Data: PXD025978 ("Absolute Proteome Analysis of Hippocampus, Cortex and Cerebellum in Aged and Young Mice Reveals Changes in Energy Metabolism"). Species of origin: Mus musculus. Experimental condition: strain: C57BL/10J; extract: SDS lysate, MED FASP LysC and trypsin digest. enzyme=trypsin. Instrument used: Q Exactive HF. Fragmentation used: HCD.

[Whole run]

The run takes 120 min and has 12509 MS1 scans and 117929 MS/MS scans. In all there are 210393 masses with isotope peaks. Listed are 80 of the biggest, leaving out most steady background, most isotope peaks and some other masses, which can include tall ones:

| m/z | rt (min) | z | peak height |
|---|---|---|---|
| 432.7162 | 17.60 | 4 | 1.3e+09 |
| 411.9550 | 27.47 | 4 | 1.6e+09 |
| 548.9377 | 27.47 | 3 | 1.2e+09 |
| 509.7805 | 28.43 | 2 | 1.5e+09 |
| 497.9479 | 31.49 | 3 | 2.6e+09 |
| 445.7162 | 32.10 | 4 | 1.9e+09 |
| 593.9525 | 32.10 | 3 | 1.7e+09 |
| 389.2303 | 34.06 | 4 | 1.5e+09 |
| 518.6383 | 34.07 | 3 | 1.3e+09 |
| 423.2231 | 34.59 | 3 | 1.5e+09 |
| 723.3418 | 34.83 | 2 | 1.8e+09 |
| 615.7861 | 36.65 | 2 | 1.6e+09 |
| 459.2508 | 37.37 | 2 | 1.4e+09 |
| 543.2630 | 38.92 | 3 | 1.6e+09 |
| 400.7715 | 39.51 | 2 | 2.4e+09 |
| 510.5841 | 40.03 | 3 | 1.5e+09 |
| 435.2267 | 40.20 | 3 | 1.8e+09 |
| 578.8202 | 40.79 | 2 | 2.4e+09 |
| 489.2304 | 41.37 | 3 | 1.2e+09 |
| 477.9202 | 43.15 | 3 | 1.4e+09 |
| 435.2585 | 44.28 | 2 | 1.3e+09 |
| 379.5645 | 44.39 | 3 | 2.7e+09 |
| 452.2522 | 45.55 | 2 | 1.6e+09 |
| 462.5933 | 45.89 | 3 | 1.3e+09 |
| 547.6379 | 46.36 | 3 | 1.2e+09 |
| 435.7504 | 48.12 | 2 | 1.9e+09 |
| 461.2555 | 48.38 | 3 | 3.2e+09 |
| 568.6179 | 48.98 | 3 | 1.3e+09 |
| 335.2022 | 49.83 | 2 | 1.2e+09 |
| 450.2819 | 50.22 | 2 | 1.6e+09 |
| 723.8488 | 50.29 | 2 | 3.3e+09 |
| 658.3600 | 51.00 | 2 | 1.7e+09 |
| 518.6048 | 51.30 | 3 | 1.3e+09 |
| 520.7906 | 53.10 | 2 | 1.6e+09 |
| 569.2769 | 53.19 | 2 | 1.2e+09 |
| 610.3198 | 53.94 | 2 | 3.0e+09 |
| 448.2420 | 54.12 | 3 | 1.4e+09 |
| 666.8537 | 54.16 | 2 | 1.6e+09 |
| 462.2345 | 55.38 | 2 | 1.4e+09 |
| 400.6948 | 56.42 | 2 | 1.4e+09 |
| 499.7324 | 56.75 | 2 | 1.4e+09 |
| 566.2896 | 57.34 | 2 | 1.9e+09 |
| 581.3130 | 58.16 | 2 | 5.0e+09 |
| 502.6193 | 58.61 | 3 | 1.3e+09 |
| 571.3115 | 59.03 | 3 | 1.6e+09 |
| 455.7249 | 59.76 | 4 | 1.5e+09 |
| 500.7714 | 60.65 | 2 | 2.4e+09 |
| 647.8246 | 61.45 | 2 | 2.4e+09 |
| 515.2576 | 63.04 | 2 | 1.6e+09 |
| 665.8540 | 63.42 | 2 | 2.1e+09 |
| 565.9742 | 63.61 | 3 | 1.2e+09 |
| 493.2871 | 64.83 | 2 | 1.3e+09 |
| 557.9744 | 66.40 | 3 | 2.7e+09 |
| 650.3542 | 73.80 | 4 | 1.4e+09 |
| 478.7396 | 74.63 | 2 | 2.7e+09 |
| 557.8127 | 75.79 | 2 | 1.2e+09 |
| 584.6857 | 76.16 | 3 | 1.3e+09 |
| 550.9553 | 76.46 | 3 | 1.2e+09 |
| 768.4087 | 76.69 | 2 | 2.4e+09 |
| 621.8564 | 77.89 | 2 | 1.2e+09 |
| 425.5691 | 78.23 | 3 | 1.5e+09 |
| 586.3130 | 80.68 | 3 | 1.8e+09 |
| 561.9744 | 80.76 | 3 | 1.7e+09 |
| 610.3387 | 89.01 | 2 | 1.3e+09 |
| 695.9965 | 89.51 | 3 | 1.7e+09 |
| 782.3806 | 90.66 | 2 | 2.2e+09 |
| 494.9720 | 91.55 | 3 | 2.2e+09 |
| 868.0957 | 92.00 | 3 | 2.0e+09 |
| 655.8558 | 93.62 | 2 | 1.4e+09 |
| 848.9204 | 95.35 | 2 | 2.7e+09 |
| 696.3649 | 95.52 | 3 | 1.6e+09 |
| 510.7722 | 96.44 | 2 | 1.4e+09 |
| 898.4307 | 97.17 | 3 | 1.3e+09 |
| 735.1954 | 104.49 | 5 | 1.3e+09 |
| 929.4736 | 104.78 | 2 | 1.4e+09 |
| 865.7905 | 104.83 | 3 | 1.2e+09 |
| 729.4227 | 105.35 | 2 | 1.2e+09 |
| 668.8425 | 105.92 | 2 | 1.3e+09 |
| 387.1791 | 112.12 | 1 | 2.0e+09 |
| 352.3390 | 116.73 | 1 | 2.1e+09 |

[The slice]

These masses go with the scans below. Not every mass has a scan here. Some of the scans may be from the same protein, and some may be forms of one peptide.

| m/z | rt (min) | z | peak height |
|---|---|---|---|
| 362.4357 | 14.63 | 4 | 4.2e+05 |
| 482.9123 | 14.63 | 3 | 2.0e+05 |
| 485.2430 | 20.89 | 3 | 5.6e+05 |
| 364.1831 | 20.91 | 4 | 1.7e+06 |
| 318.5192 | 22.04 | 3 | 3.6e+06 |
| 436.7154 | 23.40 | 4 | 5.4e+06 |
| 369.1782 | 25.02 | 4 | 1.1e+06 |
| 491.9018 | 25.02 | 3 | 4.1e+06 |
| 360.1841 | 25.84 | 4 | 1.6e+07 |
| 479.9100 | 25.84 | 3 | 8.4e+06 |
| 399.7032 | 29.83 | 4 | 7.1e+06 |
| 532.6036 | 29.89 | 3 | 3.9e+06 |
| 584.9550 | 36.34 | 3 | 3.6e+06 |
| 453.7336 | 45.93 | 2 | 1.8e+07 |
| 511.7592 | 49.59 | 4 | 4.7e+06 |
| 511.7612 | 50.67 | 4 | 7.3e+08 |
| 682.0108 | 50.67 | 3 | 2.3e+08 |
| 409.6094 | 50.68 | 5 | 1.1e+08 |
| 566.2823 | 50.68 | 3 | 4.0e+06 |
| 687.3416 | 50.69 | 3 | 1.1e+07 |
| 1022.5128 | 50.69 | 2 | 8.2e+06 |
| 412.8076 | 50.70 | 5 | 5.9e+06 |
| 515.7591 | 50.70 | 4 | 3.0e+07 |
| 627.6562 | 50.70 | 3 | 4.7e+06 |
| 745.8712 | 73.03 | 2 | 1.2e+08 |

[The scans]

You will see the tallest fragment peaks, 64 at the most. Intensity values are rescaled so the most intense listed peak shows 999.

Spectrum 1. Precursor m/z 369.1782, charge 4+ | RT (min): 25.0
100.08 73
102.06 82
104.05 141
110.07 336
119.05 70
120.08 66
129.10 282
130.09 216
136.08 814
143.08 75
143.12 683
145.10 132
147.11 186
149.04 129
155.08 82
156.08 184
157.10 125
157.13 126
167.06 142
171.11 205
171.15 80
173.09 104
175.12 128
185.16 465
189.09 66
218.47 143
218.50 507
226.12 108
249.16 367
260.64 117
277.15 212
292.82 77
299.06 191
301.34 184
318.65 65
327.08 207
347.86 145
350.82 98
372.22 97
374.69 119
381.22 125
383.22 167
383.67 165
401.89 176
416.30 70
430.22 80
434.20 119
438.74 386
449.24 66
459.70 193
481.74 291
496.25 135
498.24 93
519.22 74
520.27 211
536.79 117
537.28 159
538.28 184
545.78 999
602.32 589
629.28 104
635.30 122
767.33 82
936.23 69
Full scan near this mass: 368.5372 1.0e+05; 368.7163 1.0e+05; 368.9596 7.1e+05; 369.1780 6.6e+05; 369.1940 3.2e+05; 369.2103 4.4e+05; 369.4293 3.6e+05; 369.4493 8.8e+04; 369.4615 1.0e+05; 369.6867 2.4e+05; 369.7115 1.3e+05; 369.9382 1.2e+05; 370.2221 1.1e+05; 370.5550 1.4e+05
Top candidate: YLATASTMDHARH
Confidence: confident
Identified fragments: 156.08 y1, 383.22 y3, 260.64 y4++, 635.30 y5, 383.67 y6++, 434.20 y7++, 277.15 b2, 449.24 b4, 520.27 b5, 249.16 a2, 104.05 immonium M, 110.07 immonium H, 136.08 immonium Y

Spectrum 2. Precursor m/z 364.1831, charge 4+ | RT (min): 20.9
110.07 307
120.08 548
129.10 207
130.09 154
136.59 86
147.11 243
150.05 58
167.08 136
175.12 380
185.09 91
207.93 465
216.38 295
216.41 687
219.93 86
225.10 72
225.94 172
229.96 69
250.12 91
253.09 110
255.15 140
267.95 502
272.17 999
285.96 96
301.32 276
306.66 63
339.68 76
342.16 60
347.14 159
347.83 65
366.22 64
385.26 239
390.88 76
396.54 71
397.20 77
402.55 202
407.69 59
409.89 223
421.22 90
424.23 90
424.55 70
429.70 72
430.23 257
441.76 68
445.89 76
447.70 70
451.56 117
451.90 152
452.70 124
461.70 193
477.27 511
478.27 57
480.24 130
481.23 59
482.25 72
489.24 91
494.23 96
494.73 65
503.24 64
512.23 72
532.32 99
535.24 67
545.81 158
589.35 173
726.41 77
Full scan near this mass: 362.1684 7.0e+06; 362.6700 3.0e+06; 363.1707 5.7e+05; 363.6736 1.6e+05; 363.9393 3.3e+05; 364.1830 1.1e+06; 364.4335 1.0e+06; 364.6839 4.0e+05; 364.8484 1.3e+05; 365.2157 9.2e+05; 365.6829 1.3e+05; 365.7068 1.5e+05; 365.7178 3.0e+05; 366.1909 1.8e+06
Top candidate: TM[+15.9949]DHARHGFLPR
Confidence: probable
Identified fragments: 175.12 y1, 272.17 y2, 136.59 y2++, 385.26 y3, 532.32 y4, 589.35 y5, 726.41 y6, 441.76 y7++, 477.27 y8++, 545.81 y9++, 402.55 y10+++, 451.56 y11+++, 461.70 b8++, 535.24 b9++, 255.15 y2-NH3, 185.09 b2-CH4SO, 452.70 b8-H2O++, 225.10 internal-DH-CO, 253.09 internal-DH, 342.16 internal-HGF, 110.07 immonium H, 120.08 immonium F, 451.90 y11+++ isotope

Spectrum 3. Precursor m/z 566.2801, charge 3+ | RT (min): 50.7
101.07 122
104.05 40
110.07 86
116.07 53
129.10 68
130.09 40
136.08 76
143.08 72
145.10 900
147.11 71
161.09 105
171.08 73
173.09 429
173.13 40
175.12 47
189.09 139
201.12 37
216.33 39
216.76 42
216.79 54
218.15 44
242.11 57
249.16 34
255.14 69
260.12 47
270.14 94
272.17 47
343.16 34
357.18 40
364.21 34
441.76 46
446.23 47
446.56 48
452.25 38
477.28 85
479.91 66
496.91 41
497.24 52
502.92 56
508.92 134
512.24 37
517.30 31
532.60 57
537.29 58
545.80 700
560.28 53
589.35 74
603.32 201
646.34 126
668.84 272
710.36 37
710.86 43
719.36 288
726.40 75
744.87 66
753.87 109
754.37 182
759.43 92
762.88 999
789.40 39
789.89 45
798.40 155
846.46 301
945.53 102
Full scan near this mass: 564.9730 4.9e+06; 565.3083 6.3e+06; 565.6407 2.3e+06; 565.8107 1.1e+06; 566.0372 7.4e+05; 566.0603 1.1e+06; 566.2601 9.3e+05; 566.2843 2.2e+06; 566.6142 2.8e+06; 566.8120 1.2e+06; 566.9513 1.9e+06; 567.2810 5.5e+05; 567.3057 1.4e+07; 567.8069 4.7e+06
Against scan 2, this peptide measures about 243.12 Da heavier. Shared peaks include scan 2's y1, y2, y5, y6, y7++, y8++ and y9++. Moved by the same mass, divided by the ion's charge: that scan's y11+++ to 532.60 (y14+++ here).
Top candidate: TASTMDHARHGFLPR
Confidence: confident
Identified fragments: 175.12 y1, 272.17 y2, 589.35 y5, 726.40 y6, 441.76 y7++, 477.28 y8++, 545.80 y9++, 603.32 y10++, 668.84 y11++, 719.36 y12++, 479.91 y12+++, 762.88 y13++, 508.92 y13+++, 798.40 y14++, 532.60 y14+++, 173.09 b2, 260.12 b3, 255.14 y2-NH3, 537.29 y9-NH3++, 710.36 y12-H2O++, 753.87 y13-H2O++, 754.37 y13-NH3++, 789.40 y14-H2O++, 789.89 y14-NH3++, 242.11 b3-H2O, 343.16 b4-H2O, 145.10 a2, 560.28 p-H2O+++, 161.09 internal-ST-CO, 171.08 internal-ST-H2O, 189.09 internal-ST, 104.05 immonium M, 110.07 immonium H, 710.86 y12-H2O++ isotope

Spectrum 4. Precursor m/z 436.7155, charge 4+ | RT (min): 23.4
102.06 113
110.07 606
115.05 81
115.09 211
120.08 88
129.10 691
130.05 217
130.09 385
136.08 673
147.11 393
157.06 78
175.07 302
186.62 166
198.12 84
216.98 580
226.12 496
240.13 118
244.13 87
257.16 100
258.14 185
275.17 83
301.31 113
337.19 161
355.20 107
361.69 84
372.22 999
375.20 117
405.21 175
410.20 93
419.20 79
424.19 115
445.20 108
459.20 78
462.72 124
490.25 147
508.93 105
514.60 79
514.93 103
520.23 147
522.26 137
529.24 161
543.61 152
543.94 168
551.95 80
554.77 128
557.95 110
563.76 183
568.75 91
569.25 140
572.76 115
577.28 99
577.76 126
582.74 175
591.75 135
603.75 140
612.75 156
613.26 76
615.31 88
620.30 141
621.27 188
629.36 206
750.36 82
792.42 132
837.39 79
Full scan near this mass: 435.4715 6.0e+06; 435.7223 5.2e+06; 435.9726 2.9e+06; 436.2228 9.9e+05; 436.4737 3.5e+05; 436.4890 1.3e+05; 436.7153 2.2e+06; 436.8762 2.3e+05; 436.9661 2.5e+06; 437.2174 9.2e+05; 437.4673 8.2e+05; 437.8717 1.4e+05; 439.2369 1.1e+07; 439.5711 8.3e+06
Top candidate: DSH[+15.9949]TRTTHYGSLPQK
Confidence: possible
Other contenders: DSHTRTTH[+15.9949]YGSLPQK, unlikely
Identified fragments (best match): 147.11 y1, 275.17 y2, 372.22 y3, 186.62 y3++, 629.36 y6, 792.42 y7, 514.60 y13+++, 543.61 y14+++, 613.26 b5, 129.10 y1-H2O, 130.09 y1-NH3, 257.16 y2-H2O, 258.14 y2-NH3, 355.20 y3-NH3, 577.76 b10-H2O++, 621.27 b11-H2O++, 175.07 a2, 198.12 internal-PQ-CO, 226.12 internal-PQ, 459.20 internal-THYG, 110.07 immonium H, 136.08 immonium Y, 514.93 y13+++ isotope, 543.94 y14+++ isotope

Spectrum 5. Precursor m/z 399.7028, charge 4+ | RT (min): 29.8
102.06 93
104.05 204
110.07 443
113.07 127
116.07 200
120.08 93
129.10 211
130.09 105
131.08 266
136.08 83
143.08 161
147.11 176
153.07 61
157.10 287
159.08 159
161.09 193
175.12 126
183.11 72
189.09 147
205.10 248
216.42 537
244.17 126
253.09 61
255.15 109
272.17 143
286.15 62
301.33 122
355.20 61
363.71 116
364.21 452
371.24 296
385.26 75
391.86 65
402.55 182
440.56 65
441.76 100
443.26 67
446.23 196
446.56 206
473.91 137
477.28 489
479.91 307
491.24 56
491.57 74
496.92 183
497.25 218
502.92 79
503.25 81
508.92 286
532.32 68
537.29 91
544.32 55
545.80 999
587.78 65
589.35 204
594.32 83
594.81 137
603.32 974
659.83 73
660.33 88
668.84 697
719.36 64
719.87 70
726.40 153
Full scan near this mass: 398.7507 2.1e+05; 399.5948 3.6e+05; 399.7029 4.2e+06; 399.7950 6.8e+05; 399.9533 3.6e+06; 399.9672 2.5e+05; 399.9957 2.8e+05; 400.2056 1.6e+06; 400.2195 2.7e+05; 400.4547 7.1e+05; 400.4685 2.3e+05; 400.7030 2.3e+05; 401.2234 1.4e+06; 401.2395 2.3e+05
Relative to scan 3, the neutral mass is about 101.04 Da lighter. Shared peaks include that scan's y7++, y8++, y9++, y10++, y11++, y12++, y12+++ and y13+++.
Top candidate: ASTMDHARHGFLPR
Confidence: confident
Identified fragments: 175.12 y1, 272.17 y2, 385.26 y3, 532.32 y4, 589.35 y5, 363.71 y6++, 441.76 y7++, 477.28 y8++, 545.80 y9++, 364.21 y9+++, 603.32 y10++, 402.55 y10+++, 668.84 y11++, 446.23 y11+++, 719.36 y12++, 479.91 y12+++, 508.92 y13+++, 159.08 b2, 255.15 y2-NH3, 537.29 y9-NH3++, 594.32 y10-H2O++, 594.81 y10-NH3++, 659.83 y11-H2O++, 660.33 y11-NH3++, 131.08 a2, 161.09 internal-ST-CO, 189.09 internal-ST, 253.09 internal-DH, 104.05 immonium M, 110.07 immonium H, 120.08 immonium F, 446.56 y11+++ isotope, 719.87 y12++ isotope

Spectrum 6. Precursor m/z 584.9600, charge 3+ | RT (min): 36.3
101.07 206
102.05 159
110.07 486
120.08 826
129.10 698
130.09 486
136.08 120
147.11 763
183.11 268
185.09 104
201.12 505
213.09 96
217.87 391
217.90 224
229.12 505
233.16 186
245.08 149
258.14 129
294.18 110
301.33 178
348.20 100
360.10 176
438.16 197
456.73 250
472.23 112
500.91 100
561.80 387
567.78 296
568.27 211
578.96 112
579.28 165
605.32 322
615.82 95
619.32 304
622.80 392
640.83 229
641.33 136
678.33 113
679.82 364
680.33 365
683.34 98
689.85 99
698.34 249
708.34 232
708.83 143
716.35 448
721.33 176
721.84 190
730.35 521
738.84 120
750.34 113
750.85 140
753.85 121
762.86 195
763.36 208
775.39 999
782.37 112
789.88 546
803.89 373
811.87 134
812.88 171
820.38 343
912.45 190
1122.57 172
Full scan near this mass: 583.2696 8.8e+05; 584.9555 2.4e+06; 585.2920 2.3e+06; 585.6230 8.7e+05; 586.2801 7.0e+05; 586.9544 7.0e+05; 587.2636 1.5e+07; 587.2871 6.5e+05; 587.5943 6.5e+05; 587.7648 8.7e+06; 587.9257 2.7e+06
Top candidate: LFSRDAPGREDNTFK
Confidence: probable
Identified fragments: 147.11 y1, 294.18 y2, 567.78 y10++, 619.32 b5, 622.80 b11++, 679.82 b12++, 730.35 b13++, 803.89 b14++, 129.10 y1-H2O, 130.09 y1-NH3, 811.87 y14-NH3++, 721.33 b13-H2O++, 721.84 b13-NH3++, 233.16 a2, 578.96 p-H2O+++, 579.28 p-NH3+++, 102.05 immonium E, 120.08 immonium F, 680.33 b12++ isotope

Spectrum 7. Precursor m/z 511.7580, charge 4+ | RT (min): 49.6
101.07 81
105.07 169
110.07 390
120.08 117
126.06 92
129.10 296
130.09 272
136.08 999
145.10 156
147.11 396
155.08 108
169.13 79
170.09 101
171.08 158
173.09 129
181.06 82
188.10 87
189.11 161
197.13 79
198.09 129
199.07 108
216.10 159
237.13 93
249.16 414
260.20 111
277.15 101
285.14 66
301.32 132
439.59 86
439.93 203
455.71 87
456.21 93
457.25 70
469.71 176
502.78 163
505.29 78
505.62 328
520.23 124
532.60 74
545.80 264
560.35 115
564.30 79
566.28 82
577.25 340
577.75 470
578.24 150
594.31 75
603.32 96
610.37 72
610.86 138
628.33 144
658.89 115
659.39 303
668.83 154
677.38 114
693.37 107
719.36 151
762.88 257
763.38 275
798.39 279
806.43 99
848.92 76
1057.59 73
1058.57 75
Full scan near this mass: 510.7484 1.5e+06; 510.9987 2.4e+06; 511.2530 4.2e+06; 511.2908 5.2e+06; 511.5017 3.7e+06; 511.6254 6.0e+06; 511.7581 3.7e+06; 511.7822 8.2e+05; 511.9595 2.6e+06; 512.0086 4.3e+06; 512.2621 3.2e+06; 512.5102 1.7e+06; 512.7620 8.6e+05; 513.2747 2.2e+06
Relative to scan 3, this peptide measures about 347.18 Da heavier. Recurring here: that scan's y9++, y10++, y11++, y12++, y13++, y14++ and y14+++.
Top candidate: YLATASTMDHARHGFLPR
Confidence: probable
Identified fragments: 545.80 y9++, 603.32 y10++, 668.83 y11++, 719.36 y12++, 762.88 y13++, 798.39 y14++, 532.60 y14+++, 848.92 y15++, 566.28 y15+++, 277.15 b2, 594.31 y10-H2O++, 249.16 a2, 110.07 immonium H, 120.08 immonium F, 136.08 immonium Y, 763.38 y13++ isotope

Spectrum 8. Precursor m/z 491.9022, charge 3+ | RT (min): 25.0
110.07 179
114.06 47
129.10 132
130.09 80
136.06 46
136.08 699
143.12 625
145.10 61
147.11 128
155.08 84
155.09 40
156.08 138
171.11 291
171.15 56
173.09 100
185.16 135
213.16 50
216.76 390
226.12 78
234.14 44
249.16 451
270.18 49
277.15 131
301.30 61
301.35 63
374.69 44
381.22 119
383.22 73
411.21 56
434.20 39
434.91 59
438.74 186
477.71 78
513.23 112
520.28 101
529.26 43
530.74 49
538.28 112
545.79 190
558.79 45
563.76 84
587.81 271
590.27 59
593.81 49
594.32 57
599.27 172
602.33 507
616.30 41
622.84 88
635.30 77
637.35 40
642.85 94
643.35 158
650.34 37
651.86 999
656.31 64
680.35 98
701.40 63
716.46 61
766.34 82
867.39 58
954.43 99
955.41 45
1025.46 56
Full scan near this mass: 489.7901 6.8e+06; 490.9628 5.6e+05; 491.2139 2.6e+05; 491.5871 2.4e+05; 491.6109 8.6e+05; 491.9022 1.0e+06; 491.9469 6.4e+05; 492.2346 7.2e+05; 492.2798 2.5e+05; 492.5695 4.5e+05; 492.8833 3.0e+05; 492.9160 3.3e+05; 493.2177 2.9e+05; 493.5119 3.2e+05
The same neutral mass as scan 1, in a different charge state and at about the same time. The peaks in common include scan 1's b2, b5, y1, y3, y5 and y7++.
Top candidate: YLATASTMDHARH
Confidence: confident
Identified fragments: 156.08 y1, 383.22 y3, 635.30 y5, 766.34 y6, 867.39 y7, 434.20 y7++, 477.71 y8++, 1025.46 y9, 513.23 y9++, 563.76 y10++, 599.27 y11++, 277.15 b2, 520.28 b5, 954.43 b9, 590.27 y11-H2O++, 249.16 a2, 110.07 immonium H, 136.08 immonium Y

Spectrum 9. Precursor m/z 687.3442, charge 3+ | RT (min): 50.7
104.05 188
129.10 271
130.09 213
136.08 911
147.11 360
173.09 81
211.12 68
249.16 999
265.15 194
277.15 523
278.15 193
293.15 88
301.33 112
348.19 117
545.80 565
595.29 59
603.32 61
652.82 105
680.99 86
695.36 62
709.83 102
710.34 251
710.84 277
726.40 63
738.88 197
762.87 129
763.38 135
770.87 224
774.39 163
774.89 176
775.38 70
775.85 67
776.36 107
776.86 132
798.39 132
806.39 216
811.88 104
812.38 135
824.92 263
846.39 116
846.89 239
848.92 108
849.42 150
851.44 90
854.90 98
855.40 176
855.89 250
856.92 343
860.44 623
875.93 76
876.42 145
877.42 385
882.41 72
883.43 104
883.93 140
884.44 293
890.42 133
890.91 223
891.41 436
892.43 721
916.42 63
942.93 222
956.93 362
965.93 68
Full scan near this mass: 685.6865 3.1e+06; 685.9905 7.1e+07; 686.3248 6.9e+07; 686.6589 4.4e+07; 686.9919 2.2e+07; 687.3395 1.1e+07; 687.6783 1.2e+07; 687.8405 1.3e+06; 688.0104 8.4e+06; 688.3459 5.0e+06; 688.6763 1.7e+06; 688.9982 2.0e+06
Against scan 7, this peptide measures about 16.01 Da heavier. The peaks in common include scan 7's b2, y9++ and y10++. Shifted by that mass, divided by the ion's charge: that scan's y13++ to 770.87, y14++ to 806.39, y15++ to 856.92.
Top candidate: YLATASTM[+15.9949]DHARHGFLPR
Confidence: probable
Identified fragments: 726.40 y6, 545.80 y9++, 603.32 y10++, 770.87 y13++, 806.39 y14++, 856.92 y15++, 892.43 y16++, 595.29 y16+++, 277.15 b2, 348.19 b3, 855.40 b8, 738.88 y13-CH4SO++, 774.39 y14-CH4SO++, 824.92 y15-CH4SO++, 860.44 y16-CH4SO++, 883.43 y16-H2O++, 883.93 y16-NH3++, 249.16 a2, 104.05 immonium M, 136.08 immonium Y, 774.89 y14-CH4SO++ isotope

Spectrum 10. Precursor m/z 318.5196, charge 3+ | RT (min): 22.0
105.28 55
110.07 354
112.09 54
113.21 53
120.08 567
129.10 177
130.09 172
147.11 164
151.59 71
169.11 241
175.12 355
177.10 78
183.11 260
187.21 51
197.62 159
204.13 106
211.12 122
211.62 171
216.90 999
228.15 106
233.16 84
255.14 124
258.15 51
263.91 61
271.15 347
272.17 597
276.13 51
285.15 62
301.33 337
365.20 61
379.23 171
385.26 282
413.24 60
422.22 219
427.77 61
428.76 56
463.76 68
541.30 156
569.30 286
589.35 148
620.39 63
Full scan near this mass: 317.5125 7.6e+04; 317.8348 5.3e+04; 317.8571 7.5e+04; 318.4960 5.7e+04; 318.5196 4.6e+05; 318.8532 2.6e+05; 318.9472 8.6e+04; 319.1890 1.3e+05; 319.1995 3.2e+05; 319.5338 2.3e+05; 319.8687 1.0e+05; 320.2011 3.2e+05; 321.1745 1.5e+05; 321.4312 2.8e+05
Against scan 5, the neutral mass is about 642.25 Da lighter. Shared peaks include scan 5's y1, y2, y3 and y5.
Top candidate: ARHGFLPR
Confidence: confident
Identified fragments: 175.12 y1, 272.17 y2, 385.26 y3, 589.35 y5, 228.15 b2, 365.20 b3, 183.11 b3++, 422.22 b4, 211.62 b4++, 569.30 b5, 285.15 b5++, 255.14 y2-NH3, 211.12 b2-NH3, 541.30 a5, 110.07 immonium H, 112.09 immonium R-NH3, 120.08 immonium F

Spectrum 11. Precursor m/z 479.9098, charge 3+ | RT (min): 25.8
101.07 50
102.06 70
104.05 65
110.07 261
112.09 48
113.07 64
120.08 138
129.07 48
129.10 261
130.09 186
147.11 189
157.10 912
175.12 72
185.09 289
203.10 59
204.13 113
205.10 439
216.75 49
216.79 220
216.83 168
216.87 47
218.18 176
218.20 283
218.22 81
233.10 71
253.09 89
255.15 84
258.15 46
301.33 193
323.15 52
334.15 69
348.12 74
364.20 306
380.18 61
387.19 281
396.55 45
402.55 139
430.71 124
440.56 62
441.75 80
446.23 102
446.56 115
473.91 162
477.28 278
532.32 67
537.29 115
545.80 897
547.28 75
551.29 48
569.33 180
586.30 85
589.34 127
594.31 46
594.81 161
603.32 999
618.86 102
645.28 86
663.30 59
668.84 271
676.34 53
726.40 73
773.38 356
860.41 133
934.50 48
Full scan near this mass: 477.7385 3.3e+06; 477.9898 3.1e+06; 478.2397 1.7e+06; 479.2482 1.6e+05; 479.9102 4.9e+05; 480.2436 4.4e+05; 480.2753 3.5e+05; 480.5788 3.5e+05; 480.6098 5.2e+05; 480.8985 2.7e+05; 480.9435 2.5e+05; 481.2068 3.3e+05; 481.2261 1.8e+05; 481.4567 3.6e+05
Compared with scan 2, the neutral mass is about 16.00 Da lighter. Shared peaks include scan 2's y1, y4, y5, y6, y7++, y8++, y9++ and y10+++. Moved by the same mass, divided by the ion's charge: scan 2's y11+++ to 446.23.
Top candidate: TMDHARHGFLPR
Confidence: confident
Identified fragments: 175.12 y1, 532.32 y4, 589.34 y5, 726.40 y6, 441.75 y7++, 477.28 y8++, 545.80 y9++, 364.20 y9+++, 603.32 y10++, 402.55 y10+++, 668.84 y11++, 446.23 y11+++, 233.10 b2, 348.12 b3, 255.15 y2-NH3, 537.29 y9-NH3++, 594.31 y10-H2O++, 594.81 y10-NH3++, 205.10 a2, 473.91 p-H2O+++, 253.09 internal-DH, 104.05 immonium M, 110.07 immonium H, 112.09 immonium R-NH3, 120.08 immonium F, 446.56 y11+++ isotope

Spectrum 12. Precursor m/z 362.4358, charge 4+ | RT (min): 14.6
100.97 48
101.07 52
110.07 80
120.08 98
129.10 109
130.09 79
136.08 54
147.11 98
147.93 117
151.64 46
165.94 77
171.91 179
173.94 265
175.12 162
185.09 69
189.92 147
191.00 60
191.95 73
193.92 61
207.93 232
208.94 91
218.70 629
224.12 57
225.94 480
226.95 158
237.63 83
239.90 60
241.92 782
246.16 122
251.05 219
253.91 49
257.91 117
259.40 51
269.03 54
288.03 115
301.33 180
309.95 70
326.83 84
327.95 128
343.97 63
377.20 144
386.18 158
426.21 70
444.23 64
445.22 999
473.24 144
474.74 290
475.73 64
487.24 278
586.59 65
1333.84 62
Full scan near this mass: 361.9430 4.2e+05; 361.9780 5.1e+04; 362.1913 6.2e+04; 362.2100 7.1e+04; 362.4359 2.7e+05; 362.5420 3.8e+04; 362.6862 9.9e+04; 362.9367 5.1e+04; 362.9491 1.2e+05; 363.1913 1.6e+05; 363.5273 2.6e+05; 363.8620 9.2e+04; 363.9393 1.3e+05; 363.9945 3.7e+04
Top candidate: LGGRDSRSGSPMAR
Confidence: confident
Identified fragments: 175.12 y1, 246.16 y2, 377.20 y3, 237.63 y4++, 474.74 y9++, 426.21 y12+++, 445.22 y13+++, 487.24 b10++, 386.18 internal-GGRD

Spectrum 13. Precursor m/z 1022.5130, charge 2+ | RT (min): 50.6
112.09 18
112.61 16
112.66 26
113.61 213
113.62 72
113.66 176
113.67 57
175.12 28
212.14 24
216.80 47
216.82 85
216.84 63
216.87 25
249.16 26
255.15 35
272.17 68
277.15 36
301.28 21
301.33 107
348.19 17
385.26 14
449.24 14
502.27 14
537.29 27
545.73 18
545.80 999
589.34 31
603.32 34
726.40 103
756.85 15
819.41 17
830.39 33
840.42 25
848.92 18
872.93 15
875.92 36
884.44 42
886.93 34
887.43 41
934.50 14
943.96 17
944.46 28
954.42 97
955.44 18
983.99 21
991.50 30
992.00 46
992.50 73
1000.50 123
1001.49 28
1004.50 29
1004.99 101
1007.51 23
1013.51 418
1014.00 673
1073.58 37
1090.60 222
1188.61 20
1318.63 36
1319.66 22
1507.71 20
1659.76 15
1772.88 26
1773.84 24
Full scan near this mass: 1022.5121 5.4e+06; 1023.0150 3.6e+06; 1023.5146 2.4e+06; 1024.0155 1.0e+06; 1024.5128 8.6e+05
Same neutral mass as scan 7, in a different charge state. Recurring here: scan 7's b2, y9++, y10++ and y15++.
Top candidate: YLATASTMDHARHGFLPR
Confidence: confident
Identified fragments: 175.12 y1, 272.17 y2, 385.26 y3, 589.34 y5, 726.40 y6, 1090.60 y9, 545.80 y9++, 603.32 y10++, 848.92 y15++, 884.44 y16++, 277.15 b2, 348.19 b3, 449.24 b4, 954.42 b9, 1318.63 b12, 756.85 b14++, 1659.76 b15, 830.39 b15++, 1772.88 b16, 886.93 b16++, 255.15 y2-NH3, 1073.58 y9-NH3, 537.29 y9-NH3++, 1188.61 y10-NH3, 1319.66 y11-NH3, 1507.71 y13-NH3, 840.42 y15-NH3++, 875.92 y16-NH3++, 502.27 b5-H2O, 249.16 a2, 1013.51 p-H2O++, 1014.00 p-NH3++, 112.09 immonium R-NH3, 887.43 b16++ isotope

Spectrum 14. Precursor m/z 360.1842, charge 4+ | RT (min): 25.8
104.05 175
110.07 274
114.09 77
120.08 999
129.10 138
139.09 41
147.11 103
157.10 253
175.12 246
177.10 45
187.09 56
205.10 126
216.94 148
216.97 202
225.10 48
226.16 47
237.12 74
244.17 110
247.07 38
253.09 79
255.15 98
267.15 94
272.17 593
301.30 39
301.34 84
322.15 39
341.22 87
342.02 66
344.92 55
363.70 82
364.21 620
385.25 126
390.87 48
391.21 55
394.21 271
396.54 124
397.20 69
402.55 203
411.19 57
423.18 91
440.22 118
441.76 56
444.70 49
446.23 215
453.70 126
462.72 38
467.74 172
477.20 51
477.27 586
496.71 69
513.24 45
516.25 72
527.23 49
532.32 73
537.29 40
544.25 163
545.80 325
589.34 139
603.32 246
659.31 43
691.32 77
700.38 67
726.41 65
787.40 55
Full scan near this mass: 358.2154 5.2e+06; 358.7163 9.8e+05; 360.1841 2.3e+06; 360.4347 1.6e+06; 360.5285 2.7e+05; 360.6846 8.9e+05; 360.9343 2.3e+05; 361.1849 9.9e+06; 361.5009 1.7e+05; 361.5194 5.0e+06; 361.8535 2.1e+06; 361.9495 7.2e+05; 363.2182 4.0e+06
The same neutral mass as scan 11, at another charge and at about the same time. Recurring here: that scan's y6, y7++, y8++, y9++, y9+++, y10++, y10+++ and y11+++.
Top candidate: TMDHARHGFLPR
Confidence: confident
Identified fragments: 175.12 y1, 272.17 y2, 385.25 y3, 532.32 y4, 589.34 y5, 726.41 y6, 363.70 y6++, 441.76 y7++, 477.27 y8++, 545.80 y9++, 364.21 y9+++, 603.32 y10++, 402.55 y10+++, 446.23 y11+++, 453.70 b8++, 527.23 b9++, 255.15 y2-NH3, 537.29 y9-NH3++, 444.70 b8-H2O++, 205.10 a2, 225.10 internal-DH-CO, 247.07 internal-MD, 253.09 internal-DH, 104.05 immonium M, 110.07 immonium H, 120.08 immonium F

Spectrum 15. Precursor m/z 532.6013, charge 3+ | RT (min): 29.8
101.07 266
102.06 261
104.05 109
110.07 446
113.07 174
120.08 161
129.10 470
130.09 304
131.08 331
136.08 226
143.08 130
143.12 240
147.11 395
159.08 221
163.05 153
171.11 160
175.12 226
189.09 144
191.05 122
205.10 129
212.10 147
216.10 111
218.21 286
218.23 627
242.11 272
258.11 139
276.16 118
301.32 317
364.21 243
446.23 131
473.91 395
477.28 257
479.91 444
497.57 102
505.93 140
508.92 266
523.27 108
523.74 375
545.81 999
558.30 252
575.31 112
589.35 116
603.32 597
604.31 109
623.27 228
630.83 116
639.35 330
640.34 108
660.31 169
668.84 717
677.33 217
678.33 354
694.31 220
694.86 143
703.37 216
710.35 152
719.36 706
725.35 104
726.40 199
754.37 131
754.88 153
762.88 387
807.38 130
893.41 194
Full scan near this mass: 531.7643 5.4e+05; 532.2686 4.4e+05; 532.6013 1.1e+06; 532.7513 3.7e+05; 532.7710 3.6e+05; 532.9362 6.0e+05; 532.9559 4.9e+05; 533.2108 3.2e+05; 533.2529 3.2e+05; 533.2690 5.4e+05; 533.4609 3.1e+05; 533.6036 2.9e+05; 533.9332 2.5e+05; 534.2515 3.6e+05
Same neutral mass as scan 5, in a different charge state and at about the same time. The peaks in common include that scan's y8++, y9++, y10++, y11++, y11+++, y12++, y12+++ and y13+++.
Top candidate: ASTMDHARHGFLPR
Confidence: confident
Identified fragments: 175.12 y1, 589.35 y5, 726.40 y6, 477.28 y8++, 545.81 y9++, 603.32 y10++, 668.84 y11++, 446.23 y11+++, 719.36 y12++, 479.91 y12+++, 762.88 y13++, 508.92 y13+++, 159.08 b2, 710.35 y12-H2O++, 754.37 y13-NH3++, 242.11 b3-H2O, 131.08 a2, 189.09 internal-ST, 104.05 immonium M, 110.07 immonium H, 120.08 immonium F, 754.88 y13-NH3++ isotope

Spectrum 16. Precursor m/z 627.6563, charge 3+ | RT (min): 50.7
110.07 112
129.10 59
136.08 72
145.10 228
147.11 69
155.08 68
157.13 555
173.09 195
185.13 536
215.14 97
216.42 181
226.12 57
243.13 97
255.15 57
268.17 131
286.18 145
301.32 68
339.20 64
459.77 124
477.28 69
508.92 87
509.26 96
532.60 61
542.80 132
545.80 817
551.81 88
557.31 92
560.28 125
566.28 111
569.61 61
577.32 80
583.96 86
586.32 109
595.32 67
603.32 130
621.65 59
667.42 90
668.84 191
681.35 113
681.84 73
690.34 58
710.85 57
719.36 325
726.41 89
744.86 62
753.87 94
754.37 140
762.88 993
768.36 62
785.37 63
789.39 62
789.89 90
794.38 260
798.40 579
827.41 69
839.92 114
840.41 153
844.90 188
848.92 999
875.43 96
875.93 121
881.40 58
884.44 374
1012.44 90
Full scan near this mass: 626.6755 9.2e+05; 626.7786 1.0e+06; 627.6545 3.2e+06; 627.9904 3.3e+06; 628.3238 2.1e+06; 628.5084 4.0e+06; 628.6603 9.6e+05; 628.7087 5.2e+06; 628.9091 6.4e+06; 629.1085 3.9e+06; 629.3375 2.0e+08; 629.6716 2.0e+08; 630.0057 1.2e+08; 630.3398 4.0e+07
Compared with scan 7, the neutral mass is about 163.06 Da lighter. Shared peaks include that scan's y10++, y11++, y12++, y13++, y14++, y14+++, y15++ and y15+++.
Top candidate: LATASTMDHARHGFLPR
Confidence: confident
Identified fragments: 726.41 y6, 477.28 y8++, 545.80 y9++, 603.32 y10++, 668.84 y11++, 719.36 y12++, 762.88 y13++, 798.40 y14++, 532.60 y14+++, 848.92 y15++, 566.28 y15+++, 884.44 y16++, 185.13 b2, 286.18 b3, 255.15 y2-NH3, 710.85 y12-NH3++, 753.87 y13-H2O++, 754.37 y13-NH3++, 789.39 y14-H2O++, 789.89 y14-NH3++, 839.92 y15-H2O++, 840.41 y15-NH3++, 875.43 y16-H2O++, 875.93 y16-NH3++, 268.17 b3-H2O, 339.20 b4-H2O, 157.13 a2, 621.65 p-H2O+++, 145.10 internal-AT-CO, 155.08 internal-AT-H2O, 173.09 internal-AT, 110.07 immonium H

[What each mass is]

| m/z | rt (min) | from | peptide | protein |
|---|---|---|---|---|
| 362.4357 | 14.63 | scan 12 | LGGRDSRSGSPMAR | a variant or close relative of Mbp |
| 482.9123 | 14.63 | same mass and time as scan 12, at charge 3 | LGGRDSRSGSPMAR | a variant or close relative of Mbp |
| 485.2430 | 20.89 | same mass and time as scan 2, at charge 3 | TM[+15.9949]DHARHGFLPR | Mbp |
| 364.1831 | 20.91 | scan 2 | TM[+15.9949]DHARHGFLPR | Mbp |
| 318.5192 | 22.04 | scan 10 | ARHGFLPR | Mbp |
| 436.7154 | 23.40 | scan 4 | DSH[+15.9949]TRTTHYGSLPQK (only a guess) | Mbp, if the peptide is right |
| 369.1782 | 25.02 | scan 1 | YLATASTMDHARH | Mbp |
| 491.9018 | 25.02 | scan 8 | YLATASTMDHARH | Mbp |
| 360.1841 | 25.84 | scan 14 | TMDHARHGFLPR | Mbp |
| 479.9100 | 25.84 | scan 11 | TMDHARHGFLPR | Mbp |
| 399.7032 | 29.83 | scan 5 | ASTMDHARHGFLPR | Mbp |
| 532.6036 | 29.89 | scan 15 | ASTMDHARHGFLPR | Mbp |
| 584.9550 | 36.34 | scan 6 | LFSRDAPGREDNTFK | Mbp |
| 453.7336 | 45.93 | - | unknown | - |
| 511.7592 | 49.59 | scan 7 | YLATASTMDHARHGFLPR | Mbp |
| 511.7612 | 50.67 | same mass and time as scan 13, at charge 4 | YLATASTMDHARHGFLPR | Mbp |
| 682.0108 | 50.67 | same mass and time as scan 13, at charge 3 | YLATASTMDHARHGFLPR | Mbp |
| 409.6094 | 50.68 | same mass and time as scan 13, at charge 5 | YLATASTMDHARHGFLPR | Mbp |
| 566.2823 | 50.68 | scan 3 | TASTMDHARHGFLPR | Mbp |
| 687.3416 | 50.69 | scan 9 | YLATASTM[+15.9949]DHARHGFLPR | Mbp |
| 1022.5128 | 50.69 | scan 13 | YLATASTMDHARHGFLPR | Mbp |
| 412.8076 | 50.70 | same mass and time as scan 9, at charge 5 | YLATASTM[+15.9949]DHARHGFLPR | Mbp |
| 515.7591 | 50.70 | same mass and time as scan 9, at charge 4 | YLATASTM[+15.9949]DHARHGFLPR | Mbp |
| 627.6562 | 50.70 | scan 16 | LATASTMDHARHGFLPR | Mbp |
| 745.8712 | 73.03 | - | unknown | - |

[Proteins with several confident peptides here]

- Scans 1, 2, 3, 5, 6, 7, 8, 9, 10, 11, 12, 13, 14, 15 and 16: 9 peptides of Myelin basic protein (Mbp, P04370) or of its close relatives. Scan 4 may belong here too.